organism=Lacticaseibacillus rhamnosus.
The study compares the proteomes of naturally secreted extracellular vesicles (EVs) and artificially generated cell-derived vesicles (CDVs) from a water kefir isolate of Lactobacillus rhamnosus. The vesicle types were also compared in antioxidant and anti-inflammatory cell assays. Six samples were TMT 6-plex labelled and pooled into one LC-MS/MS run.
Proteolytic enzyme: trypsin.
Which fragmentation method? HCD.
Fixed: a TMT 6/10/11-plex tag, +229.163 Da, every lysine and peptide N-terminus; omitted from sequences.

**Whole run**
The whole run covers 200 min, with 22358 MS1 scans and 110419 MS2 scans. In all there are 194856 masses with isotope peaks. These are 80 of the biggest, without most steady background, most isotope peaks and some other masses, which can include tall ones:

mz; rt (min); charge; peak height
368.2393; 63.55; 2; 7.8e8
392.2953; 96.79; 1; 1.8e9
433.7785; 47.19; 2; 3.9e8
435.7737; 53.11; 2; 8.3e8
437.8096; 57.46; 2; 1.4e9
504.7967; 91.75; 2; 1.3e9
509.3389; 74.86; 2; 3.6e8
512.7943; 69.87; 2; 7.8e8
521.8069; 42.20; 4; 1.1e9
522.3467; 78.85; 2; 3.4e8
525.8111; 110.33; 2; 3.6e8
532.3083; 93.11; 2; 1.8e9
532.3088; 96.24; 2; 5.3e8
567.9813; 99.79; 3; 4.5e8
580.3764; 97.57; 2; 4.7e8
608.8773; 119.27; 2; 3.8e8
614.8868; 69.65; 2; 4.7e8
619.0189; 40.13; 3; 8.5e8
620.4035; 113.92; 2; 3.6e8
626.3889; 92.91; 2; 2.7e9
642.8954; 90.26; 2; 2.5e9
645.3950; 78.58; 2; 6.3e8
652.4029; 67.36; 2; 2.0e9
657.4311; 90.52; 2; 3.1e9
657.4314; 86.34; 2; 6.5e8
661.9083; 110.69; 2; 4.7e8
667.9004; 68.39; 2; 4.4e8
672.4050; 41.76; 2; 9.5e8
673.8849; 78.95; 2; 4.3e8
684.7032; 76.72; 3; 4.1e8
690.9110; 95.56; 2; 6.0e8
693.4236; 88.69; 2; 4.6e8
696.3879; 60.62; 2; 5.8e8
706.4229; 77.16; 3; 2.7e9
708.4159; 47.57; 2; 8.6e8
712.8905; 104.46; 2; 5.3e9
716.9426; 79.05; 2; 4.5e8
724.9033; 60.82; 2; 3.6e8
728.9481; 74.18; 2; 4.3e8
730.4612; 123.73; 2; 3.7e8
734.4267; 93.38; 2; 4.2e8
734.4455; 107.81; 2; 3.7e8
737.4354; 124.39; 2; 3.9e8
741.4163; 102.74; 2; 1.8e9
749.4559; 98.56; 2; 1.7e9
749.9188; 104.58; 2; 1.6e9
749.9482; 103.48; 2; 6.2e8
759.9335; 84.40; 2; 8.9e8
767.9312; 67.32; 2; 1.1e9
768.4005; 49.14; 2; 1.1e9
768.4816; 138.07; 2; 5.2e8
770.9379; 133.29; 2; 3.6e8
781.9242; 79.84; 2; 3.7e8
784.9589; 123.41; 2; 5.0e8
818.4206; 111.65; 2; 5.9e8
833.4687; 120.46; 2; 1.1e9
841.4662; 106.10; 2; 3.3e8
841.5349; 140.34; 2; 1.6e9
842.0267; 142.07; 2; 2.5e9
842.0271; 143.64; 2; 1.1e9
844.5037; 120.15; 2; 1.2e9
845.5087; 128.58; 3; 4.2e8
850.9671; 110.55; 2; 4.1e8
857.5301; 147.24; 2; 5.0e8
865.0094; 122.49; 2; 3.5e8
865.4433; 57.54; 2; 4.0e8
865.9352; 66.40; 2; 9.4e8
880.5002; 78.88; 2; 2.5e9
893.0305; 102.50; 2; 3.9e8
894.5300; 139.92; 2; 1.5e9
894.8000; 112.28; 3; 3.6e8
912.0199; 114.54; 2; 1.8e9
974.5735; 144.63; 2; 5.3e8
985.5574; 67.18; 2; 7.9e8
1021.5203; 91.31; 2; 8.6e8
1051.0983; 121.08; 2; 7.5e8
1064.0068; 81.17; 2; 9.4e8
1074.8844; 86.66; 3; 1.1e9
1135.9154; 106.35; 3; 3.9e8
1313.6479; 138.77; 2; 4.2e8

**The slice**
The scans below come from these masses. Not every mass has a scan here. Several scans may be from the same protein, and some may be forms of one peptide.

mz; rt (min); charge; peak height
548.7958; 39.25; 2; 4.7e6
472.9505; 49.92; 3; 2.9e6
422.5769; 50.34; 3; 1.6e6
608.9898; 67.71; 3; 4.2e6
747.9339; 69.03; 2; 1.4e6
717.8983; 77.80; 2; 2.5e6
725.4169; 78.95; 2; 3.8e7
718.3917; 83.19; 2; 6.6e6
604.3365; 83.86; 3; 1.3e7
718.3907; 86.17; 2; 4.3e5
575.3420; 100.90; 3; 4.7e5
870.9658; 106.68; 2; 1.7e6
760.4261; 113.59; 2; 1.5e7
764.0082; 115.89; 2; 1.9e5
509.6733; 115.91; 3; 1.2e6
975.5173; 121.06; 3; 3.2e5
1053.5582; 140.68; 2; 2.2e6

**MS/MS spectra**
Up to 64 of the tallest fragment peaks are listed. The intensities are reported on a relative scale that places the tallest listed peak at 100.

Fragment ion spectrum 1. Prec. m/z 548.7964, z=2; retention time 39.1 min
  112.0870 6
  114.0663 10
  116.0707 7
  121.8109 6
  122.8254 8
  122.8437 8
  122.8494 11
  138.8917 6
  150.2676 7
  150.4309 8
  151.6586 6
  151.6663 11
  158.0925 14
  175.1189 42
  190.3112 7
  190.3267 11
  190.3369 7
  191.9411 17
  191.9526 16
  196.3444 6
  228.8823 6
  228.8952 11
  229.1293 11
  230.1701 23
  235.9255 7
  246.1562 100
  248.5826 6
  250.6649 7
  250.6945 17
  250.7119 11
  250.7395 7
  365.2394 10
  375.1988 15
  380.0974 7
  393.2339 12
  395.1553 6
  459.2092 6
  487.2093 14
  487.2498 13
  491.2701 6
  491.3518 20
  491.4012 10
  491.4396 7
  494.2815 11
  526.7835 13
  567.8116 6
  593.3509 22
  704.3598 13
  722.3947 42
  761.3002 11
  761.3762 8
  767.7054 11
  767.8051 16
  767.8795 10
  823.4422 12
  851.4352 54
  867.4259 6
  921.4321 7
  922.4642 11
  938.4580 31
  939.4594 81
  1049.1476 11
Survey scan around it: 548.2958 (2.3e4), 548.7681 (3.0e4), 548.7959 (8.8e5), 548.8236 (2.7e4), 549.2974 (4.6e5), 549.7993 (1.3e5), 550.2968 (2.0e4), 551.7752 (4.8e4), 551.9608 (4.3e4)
Marked peaks:
- y2, 246.16
- b5, 851.44
- b4, 722.39
- y1, 175.12
- cleaved tag, 230.17
- b3, 593.35
- y3, 375.20
- y1-NH3, 158.09
- y6, 704.36
- b1, 393.23
- a5, 823.44
- b6, 922.46
- y2-NH3, 229.13
- b2, 494.28
- a1, 365.24
- internal TVEE, 459.21
- immonium R-NH3, 112.09
Putative peptide: YTVEEAR, confident

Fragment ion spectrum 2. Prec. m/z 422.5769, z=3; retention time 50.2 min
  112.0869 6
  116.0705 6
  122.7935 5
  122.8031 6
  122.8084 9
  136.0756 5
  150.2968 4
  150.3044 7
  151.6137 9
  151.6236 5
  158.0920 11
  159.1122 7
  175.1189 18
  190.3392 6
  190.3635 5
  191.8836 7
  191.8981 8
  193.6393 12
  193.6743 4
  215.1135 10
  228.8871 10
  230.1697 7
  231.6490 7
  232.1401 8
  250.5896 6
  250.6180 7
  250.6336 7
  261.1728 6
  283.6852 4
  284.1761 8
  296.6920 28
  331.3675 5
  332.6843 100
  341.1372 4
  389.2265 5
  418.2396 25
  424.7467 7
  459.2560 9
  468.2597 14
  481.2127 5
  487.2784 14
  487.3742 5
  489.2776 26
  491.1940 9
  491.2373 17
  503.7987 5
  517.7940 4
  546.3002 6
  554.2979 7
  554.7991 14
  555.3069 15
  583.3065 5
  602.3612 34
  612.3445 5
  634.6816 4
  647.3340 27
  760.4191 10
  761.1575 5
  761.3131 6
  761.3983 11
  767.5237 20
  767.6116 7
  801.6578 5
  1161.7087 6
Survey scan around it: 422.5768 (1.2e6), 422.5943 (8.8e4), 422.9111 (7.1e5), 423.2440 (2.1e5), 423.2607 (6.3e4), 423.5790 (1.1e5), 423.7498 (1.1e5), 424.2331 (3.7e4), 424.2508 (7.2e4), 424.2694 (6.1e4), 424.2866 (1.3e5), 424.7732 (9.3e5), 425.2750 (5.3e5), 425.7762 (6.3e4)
Marked peaks:
- b3(2+), 332.68
- y6, 602.36
- b3-NH3, 647.33
- y5, 489.28
- y4, 418.24
- y1, 175.12
- b6(2+), 468.26
- b1(2+), 193.64
- y1-NH3, 158.09
- b4-NH3, 760.42
- y2-NH3, 215.11
- b6-H2O(2+), 459.26
- y2, 232.14
- cleaved tag, 230.17
- b5(2+), 424.75
- immonium R-NH3, 112.09
- b8(2+), 546.30
- b4(2+), 389.23
- immonium Y, 136.08
- b7(2+), 517.79
Putative peptide: RYDLASVGR, confident

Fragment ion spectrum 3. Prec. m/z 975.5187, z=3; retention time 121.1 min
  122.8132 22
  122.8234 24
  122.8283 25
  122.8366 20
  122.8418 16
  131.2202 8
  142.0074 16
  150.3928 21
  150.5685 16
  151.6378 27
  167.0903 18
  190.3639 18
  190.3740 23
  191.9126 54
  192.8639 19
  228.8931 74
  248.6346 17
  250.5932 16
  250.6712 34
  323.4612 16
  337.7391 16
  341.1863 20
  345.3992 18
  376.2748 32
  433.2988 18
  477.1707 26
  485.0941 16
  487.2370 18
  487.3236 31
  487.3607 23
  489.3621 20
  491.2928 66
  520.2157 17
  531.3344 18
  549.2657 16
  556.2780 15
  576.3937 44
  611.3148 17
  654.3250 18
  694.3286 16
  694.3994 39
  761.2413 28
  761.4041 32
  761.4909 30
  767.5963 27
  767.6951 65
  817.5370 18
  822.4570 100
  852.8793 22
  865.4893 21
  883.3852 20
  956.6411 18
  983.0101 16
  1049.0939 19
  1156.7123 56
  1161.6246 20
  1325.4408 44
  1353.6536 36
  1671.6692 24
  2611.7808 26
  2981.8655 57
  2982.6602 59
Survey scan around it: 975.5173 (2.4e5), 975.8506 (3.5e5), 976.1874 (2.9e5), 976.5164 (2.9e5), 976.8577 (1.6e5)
Marked peaks:
- b5, 822.46
- y8, 1156.71
- y3, 576.39
- b4, 694.40
- y1, 376.27
- y2, 489.36
- y5, 817.54
- b3, 531.33
Putative peptide: TVTYQPSDQGVM[Oxidation]TDPIELQSIK, fairly confident

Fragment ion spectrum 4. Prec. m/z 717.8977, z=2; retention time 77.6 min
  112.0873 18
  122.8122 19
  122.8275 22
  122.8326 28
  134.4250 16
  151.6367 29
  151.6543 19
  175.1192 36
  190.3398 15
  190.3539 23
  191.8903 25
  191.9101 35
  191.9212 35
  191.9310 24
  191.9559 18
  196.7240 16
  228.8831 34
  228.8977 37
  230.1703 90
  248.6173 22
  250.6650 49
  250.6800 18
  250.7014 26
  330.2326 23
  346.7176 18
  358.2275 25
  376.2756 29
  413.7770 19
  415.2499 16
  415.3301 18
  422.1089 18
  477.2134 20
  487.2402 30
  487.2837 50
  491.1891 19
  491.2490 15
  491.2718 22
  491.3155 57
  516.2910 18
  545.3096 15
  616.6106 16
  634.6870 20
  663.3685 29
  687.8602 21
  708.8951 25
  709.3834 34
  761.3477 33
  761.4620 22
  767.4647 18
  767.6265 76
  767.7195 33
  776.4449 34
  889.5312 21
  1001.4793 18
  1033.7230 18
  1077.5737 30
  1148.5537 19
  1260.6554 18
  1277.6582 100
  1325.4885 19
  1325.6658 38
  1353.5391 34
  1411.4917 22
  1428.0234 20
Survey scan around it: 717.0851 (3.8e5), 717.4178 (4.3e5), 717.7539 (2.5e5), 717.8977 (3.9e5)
Marked peaks:
- cleaved tag, 230.17
- y1, 175.12
- b5, 776.44
- p-NH3(2+), 709.38
- y10, 1077.57
- b4, 663.37
- b1, 358.23
- p-H2O(2+), 708.90
- a1, 330.23
- b6, 889.53
- b3, 516.29
- immonium R-NH3, 112.09
- b10, 1260.66
- b2, 415.25
Putative peptide: QGTFIINGAER, confident

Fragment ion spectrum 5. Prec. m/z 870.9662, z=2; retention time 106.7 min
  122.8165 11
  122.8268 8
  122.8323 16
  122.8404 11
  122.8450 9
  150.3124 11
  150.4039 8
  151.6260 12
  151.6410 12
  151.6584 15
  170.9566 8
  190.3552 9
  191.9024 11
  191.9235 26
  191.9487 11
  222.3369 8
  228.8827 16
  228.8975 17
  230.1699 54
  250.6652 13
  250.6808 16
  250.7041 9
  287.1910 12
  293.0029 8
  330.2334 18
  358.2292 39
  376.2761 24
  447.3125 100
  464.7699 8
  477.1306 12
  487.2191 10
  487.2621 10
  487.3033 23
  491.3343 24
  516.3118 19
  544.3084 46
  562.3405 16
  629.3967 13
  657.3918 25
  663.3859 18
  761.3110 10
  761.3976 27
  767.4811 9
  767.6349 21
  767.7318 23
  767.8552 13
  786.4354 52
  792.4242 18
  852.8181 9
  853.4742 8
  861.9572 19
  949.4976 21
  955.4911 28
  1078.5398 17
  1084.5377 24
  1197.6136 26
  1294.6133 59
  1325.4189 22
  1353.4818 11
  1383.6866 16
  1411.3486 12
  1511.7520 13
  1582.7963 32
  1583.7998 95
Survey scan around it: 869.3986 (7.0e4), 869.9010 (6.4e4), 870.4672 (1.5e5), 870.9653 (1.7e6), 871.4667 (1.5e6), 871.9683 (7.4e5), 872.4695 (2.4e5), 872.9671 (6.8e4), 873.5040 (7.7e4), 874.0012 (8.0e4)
Marked peaks:
- y2, 447.31
- b9, 1294.61
- cleaved tag, 230.17
- b5, 786.44
- b3, 544.31
- b2, 358.23
- y6, 955.49
- y8, 1197.61
- b4, 657.39
- y7, 1084.54
- y1, 376.28
- b6, 949.50
- a3, 516.31
- p-H2O(2+), 861.96
- y4, 663.39
- a2, 330.23
- y5, 792.42
- b7, 1078.54
- y3, 562.34
- y9, 1383.69
- a4, 629.40
- b1, 287.19
Putative peptide: GAWLEYETDAK, confident

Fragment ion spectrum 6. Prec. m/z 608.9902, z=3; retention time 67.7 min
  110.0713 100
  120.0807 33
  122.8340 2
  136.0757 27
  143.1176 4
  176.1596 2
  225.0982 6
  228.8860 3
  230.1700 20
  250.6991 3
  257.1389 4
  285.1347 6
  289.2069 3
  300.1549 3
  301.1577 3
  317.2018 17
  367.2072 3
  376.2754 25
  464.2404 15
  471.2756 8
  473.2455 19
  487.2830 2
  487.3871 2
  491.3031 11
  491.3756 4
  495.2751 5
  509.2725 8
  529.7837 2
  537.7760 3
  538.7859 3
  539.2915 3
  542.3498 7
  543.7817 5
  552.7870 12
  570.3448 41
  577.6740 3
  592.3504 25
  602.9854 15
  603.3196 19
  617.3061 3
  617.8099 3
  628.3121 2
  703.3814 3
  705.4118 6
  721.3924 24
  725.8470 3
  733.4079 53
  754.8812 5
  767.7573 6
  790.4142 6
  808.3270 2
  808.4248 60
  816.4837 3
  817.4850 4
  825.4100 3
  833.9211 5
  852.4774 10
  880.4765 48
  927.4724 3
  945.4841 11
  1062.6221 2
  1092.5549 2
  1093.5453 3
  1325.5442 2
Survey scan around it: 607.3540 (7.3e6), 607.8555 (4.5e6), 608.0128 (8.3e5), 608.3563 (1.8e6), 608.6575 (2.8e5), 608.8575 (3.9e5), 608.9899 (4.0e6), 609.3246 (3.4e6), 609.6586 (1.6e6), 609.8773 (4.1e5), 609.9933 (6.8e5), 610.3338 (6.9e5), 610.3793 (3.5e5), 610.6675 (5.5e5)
Marked peaks:
- immonium H, 110.07
- y5, 808.42
- b5, 733.41
- b6, 880.48
- b4, 570.34
- immonium F, 120.08
- immonium Y, 136.08
- y3, 592.35
- y1, 376.28
- y4, 721.39
- cleaved tag, 230.17
- p-NH3(3+), 603.32
- y6(2+), 473.25
- b1, 317.20
- p-H2O(3+), 602.99
- y6-H2O(2+), 464.24
- b8(2+), 552.79
- y2, 491.30
- y6, 945.48
- a6, 852.48
- b7(2+), 509.27
- b3, 471.28
- a4, 542.35
- internal FH, 285.13
- y5-H2O, 790.41
- internal HS, 225.10
- a5, 705.41
- b8-H2O(2+), 543.78
- y11(2+), 754.88
- internal FH-CO, 257.14
- y7-H2O(2+), 537.78
- y6-H2O, 927.47
- b9(2+) M+1, 617.81
- y4-H2O, 703.38
- a1, 289.21
- b9(2+), 617.31
- y8(2+), 628.31
- y7, 1092.55
Putative peptide: SPGVYFHSETDK, confident

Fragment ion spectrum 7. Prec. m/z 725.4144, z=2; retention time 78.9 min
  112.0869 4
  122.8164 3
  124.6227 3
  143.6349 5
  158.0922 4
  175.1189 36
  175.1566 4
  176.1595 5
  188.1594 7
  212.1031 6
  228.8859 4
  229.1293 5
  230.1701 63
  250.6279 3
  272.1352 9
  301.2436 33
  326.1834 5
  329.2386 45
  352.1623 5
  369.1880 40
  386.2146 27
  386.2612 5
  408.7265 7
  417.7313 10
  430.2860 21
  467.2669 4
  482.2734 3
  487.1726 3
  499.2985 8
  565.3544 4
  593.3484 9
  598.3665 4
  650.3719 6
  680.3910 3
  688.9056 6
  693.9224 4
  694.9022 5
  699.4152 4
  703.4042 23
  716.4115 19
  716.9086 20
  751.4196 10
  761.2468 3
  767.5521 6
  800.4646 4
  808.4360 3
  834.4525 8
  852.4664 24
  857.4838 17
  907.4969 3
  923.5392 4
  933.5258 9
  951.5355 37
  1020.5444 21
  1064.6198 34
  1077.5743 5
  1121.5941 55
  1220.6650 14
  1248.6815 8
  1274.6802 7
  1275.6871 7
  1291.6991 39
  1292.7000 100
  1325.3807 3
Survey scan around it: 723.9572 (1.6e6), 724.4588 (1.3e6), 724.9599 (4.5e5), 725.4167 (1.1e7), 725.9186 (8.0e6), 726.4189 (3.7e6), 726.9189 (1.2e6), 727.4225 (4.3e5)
Marked peaks:
- cleaved tag, 230.17
- y10, 1121.59
- b1, 329.24
- y3-NH3, 369.19
- b7, 951.54
- y1, 175.12
- b8, 1064.62
- a1, 301.24
- y3, 386.21
- b6, 852.47
- b2, 430.29
- y9, 1020.54
- p-NH3(2+), 716.91
- p-H2O(2+), 716.41
- y8, 857.48
- b5, 751.42
- b7-H2O, 933.53
- y2-NH3, 272.14
- b3, 593.35
- b6-H2O, 834.45
- y4, 499.30
- internal PN, 212.10
- b4, 650.37
- y1-NH3, 158.09
- y6, 699.42
- immonium R-NH3, 112.09
- a3, 565.35
- y7, 800.46
- y5, 598.37
- a7, 923.54
- y4-NH3, 482.27
Putative peptide: VTYGTTVIPNR, confident

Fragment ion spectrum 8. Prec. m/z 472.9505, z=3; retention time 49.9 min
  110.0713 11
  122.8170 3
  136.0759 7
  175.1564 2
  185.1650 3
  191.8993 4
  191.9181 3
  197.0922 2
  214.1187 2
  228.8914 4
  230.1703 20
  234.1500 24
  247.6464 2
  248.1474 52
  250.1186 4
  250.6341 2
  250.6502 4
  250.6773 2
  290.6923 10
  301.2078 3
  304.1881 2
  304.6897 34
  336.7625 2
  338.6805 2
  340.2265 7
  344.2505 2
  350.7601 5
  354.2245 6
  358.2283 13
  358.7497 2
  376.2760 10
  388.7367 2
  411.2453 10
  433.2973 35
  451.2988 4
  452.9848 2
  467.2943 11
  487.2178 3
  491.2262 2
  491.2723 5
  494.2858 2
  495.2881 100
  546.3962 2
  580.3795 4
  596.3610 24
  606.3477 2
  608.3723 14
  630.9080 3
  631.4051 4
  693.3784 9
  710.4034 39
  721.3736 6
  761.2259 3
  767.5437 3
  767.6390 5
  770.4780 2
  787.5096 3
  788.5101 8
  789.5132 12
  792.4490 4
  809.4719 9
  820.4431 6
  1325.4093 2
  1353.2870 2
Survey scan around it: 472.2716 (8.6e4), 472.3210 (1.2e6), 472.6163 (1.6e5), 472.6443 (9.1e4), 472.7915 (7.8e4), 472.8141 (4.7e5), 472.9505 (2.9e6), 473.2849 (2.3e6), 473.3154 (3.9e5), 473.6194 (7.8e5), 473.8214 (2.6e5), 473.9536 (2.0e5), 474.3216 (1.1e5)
Marked peaks:
- b3, 495.29
- b3(2+), 248.15
- y4, 710.40
- y2, 433.30
- b4(2+), 304.69
- y3, 596.36
- cleaved tag, 230.17
- b4, 608.37
- b2, 358.23
- a3, 467.29
- immonium H, 110.07
- b6(2+), 411.25
- y1, 376.28
- y4-NH3, 693.38
- y5, 809.47
- immonium Y, 136.08
- b5(2+), 354.22
- a4, 580.38
- y5-NH3, 792.45
- b1, 301.21
- internal VN, 214.12
Putative peptide: AGHLVNYGK, confident

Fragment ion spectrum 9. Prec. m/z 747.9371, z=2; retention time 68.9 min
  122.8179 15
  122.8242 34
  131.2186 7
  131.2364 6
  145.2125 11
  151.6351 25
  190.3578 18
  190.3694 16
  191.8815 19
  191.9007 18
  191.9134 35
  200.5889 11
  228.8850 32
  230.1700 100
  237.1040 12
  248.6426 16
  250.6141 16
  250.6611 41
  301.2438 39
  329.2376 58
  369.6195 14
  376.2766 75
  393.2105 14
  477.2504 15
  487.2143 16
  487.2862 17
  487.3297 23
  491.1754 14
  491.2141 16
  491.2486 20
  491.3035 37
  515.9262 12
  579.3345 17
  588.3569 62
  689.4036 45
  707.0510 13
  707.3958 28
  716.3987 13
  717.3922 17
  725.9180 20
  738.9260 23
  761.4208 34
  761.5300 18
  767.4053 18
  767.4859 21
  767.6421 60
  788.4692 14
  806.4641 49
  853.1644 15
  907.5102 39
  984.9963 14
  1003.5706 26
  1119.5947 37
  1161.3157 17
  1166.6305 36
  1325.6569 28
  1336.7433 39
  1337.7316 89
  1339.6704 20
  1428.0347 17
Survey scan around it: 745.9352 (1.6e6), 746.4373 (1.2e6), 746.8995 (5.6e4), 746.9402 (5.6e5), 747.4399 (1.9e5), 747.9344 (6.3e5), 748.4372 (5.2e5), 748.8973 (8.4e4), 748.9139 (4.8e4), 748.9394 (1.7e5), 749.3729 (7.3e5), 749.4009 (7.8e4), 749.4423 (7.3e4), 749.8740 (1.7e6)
Marked peaks:
- cleaved tag, 230.17
- y1, 376.28
- y3, 588.36
- b1, 329.24
- b5, 806.46
- y4, 689.40
- b6, 907.51
- a1, 301.24
- b8, 1119.59
- y2, 491.30
- y8, 1166.63
- b4, 707.40
- y7, 1003.57
- p-H2O(2+), 738.93
- b3, 579.33
- y5, 788.47
Putative peptide: VYSQVTPDK, confident

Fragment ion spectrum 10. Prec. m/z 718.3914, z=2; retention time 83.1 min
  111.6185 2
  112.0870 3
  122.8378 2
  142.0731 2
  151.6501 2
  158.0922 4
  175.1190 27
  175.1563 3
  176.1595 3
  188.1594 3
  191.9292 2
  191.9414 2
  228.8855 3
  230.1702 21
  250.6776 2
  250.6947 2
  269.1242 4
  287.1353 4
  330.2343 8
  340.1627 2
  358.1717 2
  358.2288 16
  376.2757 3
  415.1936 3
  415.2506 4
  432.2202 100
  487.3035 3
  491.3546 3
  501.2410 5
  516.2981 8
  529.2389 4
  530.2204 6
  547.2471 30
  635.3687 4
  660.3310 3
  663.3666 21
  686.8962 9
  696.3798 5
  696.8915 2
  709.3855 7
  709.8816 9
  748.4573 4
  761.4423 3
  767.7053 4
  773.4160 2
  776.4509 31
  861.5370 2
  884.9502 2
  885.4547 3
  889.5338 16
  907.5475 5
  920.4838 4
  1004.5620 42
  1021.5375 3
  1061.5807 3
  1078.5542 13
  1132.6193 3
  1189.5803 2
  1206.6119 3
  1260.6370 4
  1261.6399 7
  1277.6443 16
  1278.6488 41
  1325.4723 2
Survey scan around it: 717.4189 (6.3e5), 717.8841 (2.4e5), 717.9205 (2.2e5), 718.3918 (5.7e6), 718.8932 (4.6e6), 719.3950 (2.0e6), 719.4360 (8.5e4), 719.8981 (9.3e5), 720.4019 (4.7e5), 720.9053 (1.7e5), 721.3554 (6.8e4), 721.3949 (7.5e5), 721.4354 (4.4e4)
Against scan 4, the neutral mass is about 0.99 Da heavier. Recurring here: scan 4's b1, b2, b3, b4, b5, b6 and y1. Moved by the same mass: that scan's y10 to 1078.55.
Marked peaks:
- y4, 432.22
- b7, 1004.56
- b5, 776.45
- y5, 547.25
- y1, 175.12
- cleaved tag, 230.17
- b4, 663.37
- b6, 889.53
- b1, 358.23
- y10, 1078.55
- p-NH3(2+), 709.88
- b3, 516.30
- a1, 330.23
- p-H2O(2+), 709.39
- y5-NH3, 530.22
- y2-NH3, 287.14
- b2, 415.25
- a4, 635.37
- a5, 748.46
- y8, 920.48
- y1-NH3, 158.09
- y5-H2O, 529.24
- b8, 1061.58
- y6, 660.33
- immonium R-NH3, 112.09
- b9, 1132.62
- y4-NH3, 415.19
- y9, 1021.54
- y3-NH3, 358.17
- y7, 773.42
- a6, 861.54
Putative peptide: QGTFIIN[Deamidated]GAER, confident

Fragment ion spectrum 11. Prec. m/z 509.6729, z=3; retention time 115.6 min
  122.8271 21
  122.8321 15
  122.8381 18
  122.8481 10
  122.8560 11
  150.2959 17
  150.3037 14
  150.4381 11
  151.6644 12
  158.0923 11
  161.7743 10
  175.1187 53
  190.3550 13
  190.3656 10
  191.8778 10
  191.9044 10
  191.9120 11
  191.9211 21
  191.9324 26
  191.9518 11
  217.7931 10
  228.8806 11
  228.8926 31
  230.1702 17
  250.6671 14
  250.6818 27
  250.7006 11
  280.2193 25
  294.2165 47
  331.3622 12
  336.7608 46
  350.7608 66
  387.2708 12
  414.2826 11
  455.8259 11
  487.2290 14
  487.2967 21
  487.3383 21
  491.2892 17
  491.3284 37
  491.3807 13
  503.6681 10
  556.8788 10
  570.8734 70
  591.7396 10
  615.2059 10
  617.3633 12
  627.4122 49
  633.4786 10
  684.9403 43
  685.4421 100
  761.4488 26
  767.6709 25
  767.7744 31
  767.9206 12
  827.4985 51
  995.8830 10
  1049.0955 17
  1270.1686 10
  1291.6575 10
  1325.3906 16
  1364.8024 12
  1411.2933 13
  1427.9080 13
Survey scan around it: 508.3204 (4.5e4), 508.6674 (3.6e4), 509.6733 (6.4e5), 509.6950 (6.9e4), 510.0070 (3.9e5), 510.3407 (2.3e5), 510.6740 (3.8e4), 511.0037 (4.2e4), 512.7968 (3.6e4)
Marked peaks:
- b6(2+), 570.87
- b2(2+), 350.76
- y1, 175.12
- y7, 827.50
- b7(2+), 627.41
- b1(2+), 294.22
- cleaved tag, 230.17
- y3, 387.27
- y5, 617.36
- y1-NH3, 158.09
- b4(2+), 455.83
- p-H2O(3+), 503.67
Putative peptide: KIPLTELVR, confident

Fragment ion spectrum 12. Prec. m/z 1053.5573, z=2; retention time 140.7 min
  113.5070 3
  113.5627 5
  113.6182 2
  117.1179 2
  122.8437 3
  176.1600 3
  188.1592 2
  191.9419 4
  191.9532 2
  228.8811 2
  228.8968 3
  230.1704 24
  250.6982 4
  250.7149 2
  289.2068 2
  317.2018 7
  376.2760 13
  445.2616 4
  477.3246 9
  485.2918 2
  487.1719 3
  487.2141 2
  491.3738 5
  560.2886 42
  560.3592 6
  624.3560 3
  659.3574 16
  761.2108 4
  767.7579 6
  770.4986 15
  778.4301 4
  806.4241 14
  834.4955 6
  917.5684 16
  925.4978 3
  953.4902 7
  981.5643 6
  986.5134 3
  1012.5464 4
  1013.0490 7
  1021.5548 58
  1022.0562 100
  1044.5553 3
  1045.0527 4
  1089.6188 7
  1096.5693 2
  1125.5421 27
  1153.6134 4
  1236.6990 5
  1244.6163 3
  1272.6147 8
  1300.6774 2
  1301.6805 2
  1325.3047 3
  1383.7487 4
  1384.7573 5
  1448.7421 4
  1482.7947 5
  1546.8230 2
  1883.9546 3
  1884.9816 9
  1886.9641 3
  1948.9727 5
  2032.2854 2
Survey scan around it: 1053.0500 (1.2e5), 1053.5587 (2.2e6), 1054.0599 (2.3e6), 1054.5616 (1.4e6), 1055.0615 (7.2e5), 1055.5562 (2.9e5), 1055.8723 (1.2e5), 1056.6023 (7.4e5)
Marked peaks:
- p-CH4SO(2+) M+1, 1022.06
- p-CH4SO(2+), 1021.55
- b3, 560.29
- b8, 1125.54
- cleaved tag, 230.17
- y6-CH4SO, 917.57
- b4, 659.36
- y5-CH4SO, 770.50
- b5, 806.42
- y1, 376.28
- y2, 477.32
- b9, 1272.61
- b6, 953.49
- y8-CH4SO, 1089.62
- b1, 317.20
- y5, 834.50
- y3-CH4SO, 560.36
- y6, 981.56
- y10-CH4SO M+1, 1384.76
- b2, 445.26
- y10-CH4SO, 1383.75
- a5, 778.43
- y8, 1153.61
- p-H2O(2+) M+1, 1045.05
- a9, 1244.62
- a6, 925.50
- y3, 624.36
- p-H2O(2+), 1044.56
- y9 M+1, 1301.68
- y9, 1300.68
- a1, 289.21
- y11, 1546.82
Putative peptide: SQDVFFGDFPLM[Oxidation]TK, confident

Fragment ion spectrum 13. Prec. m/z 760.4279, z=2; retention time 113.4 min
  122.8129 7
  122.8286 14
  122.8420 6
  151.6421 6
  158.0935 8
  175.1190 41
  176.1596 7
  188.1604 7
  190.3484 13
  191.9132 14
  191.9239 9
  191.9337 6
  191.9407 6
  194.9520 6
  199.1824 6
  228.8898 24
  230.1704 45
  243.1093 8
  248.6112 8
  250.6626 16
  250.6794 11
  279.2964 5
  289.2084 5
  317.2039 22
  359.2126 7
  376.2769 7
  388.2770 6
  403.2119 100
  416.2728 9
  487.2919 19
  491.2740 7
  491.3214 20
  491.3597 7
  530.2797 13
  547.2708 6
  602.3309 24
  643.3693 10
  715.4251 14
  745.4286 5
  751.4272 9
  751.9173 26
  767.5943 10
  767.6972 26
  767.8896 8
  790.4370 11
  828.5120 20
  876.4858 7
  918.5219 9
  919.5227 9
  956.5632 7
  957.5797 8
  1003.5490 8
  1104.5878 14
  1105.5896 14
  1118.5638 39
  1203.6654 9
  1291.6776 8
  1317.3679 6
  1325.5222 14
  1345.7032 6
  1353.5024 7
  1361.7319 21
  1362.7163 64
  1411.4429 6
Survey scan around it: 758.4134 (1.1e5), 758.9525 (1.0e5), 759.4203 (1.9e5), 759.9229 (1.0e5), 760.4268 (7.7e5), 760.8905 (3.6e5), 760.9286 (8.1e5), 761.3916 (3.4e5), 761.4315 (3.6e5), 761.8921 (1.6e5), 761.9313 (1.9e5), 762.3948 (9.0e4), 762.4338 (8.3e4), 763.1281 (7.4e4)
Marked peaks:
- y6(2+), 403.21
- cleaved tag, 230.17
- y1, 175.12
- p-NH3(2+), 751.92
- b4, 602.33
- b1, 317.20
- b6, 828.51
- y9 M+1, 1105.59
- b5, 715.43
- y9, 1104.59
- b2, 416.27
- p-H2O(2+), 751.43
- y7 M+1, 919.52
- y7, 918.52
- y10, 1203.67
- y1-NH3, 158.09
- b7, 956.56
- a2, 388.28
- y4-NH3, 547.27
- a1, 289.21
Putative peptide: SVGELLQNQFR, confident

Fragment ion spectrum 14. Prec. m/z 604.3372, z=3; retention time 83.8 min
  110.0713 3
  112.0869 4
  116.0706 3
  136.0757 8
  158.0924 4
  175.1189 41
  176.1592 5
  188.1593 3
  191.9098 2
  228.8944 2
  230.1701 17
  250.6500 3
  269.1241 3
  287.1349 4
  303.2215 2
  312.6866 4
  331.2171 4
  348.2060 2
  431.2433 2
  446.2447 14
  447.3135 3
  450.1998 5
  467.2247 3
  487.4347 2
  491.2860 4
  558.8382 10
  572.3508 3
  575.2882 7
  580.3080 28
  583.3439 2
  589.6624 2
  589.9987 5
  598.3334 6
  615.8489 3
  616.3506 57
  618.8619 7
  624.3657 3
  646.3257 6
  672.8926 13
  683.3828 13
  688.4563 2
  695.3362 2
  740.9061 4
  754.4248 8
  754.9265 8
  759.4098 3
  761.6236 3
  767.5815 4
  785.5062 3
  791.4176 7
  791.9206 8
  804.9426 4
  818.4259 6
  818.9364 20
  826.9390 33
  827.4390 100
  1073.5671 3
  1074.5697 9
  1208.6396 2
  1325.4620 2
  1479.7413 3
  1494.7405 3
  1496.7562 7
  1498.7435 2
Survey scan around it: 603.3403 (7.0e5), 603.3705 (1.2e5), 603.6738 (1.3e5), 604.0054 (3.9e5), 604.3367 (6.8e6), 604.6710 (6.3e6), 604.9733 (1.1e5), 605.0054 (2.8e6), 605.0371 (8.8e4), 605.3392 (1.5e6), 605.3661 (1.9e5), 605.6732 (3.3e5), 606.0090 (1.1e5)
Marked peaks:
- b7(2+), 616.35
- y1, 175.12
- y4, 580.31
- cleaved tag, 230.17
- b2, 446.24
- y9(2+), 683.38
- b8(2+), 672.89
- b6(2+), 558.84
- b9(2+) M+1, 754.93
- immonium Y, 136.08
- b9(2+), 754.42
- y8(2+), 618.86
- b3, 575.29
- p-H2O(3+), 598.33
- b4, 646.33
- y3-NH3, 450.20
- y1-NH3, 158.09
- y2-NH3, 287.13
- immonium R-NH3, 112.09
- b1, 331.22
- y3, 467.22
- b5, 759.41
- y5, 695.34
- y7(2+), 583.34
- a1, 303.22
Putative peptide: TDEALKDIYER, confident

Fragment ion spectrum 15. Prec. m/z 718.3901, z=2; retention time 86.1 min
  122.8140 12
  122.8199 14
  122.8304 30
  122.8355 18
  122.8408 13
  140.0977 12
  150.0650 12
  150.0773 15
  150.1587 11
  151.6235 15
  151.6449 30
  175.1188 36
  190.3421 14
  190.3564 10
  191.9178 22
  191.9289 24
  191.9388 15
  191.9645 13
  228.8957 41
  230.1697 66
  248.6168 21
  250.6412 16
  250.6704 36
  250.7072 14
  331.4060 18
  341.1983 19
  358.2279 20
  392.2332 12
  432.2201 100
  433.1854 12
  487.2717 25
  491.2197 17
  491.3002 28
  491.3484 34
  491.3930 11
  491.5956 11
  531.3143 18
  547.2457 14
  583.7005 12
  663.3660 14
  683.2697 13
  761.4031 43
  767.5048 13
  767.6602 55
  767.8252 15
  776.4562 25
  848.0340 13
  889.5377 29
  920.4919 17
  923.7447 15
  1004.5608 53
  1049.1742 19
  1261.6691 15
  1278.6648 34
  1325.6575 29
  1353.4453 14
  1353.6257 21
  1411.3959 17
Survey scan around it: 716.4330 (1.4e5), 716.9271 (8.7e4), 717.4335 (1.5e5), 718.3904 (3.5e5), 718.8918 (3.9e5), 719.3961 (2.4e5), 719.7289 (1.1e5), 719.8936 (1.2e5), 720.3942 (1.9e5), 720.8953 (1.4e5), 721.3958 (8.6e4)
The same precursor as scan 10, but 3 min later. Recurring here: scan 10's b4, b5, b6, b7, y1, y4, y5 and y8.
Marked peaks:
- y4, 432.22
- cleaved tag, 230.17
- b7, 1004.56
- y1, 175.12
- b6, 889.54
- b5, 776.46
- b1, 358.23
- y8, 920.49
- b10, 1261.67
- y5, 547.25
- b4, 663.37
Putative peptide: QGTFIIN[Deamidated]GAER, confident

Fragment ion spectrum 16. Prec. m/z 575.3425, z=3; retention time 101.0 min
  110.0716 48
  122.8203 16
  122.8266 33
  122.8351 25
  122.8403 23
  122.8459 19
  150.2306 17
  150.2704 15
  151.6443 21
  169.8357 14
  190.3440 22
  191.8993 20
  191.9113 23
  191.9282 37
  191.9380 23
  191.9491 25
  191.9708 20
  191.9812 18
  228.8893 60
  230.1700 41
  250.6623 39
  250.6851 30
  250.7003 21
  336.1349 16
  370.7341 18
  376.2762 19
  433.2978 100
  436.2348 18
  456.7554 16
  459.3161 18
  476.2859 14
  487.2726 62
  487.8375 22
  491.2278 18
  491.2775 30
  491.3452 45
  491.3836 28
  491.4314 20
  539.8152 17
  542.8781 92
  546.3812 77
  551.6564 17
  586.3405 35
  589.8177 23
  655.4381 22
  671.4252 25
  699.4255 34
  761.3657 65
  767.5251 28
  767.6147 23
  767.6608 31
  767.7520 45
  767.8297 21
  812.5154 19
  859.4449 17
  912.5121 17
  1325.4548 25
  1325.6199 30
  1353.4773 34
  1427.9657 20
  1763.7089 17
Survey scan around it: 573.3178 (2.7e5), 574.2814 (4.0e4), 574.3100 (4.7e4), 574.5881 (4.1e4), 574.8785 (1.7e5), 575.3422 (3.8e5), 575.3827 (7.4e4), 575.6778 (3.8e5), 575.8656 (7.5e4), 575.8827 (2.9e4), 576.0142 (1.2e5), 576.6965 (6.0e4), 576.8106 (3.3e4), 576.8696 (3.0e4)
Marked peaks:
- y2, 433.30
- y3, 546.38
- immonium H, 110.07
- cleaved tag, 230.17
- b3, 586.34
- b4, 699.43
- a4, 671.43
- b9(2+), 589.82
- b5, 812.52
- y1, 376.28
- y5(2+), 370.73
- y7, 912.51
- y7(2+), 456.76
Putative peptide: EINLIGN[Deamidated]GHIGK, fairly confident

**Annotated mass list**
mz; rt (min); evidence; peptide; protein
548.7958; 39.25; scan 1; YTVEEAR; rpoB
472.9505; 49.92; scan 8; AGHLVNYGK; rpoB
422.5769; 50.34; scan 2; RYDLASVGR; rpoB
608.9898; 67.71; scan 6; SPGVYFHSETDK; rpoB
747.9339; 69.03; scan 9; VYSQVTPDK; rpoB
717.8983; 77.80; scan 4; QGTFIINGAER; rpoB
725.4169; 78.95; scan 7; VTYGTTVIPNR; rpoB
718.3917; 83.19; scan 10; QGTFIIN[Deamidated]GAER; rpoB
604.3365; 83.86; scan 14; TDEALKDIYER; rpoB
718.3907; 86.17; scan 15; QGTFIIN[Deamidated]GAER; rpoB
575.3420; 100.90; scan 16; EINLIGN[Deamidated]GHIGK; rpoB
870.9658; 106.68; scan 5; GAWLEYETDAK; rpoB
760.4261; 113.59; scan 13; SVGELLQNQFR; rpoB
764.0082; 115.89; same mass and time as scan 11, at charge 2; KIPLTELVR; rpoB
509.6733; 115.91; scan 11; KIPLTELVR; rpoB
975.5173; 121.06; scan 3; TVTYQPSDQGVM[Oxidation]TDPIELQSIK; rpoB
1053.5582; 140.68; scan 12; SQDVFFGDFPLM[Oxidation]TK; rpoB

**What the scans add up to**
- Scans 1, 2, 3, 4, 5, 6, 7, 8, 9, 10, 11, 12, 13, 14, 15 and 16: 14 peptides of DNA-directed RNA polymerase subunit beta (rpoB, A0A0E3CQ70). These scans cover residues 2-10, 76-82, 108-132, 141-152, 156-177, 189-197, 234-244, 269-277, 334-376 and 416-426 of its 1200 residues.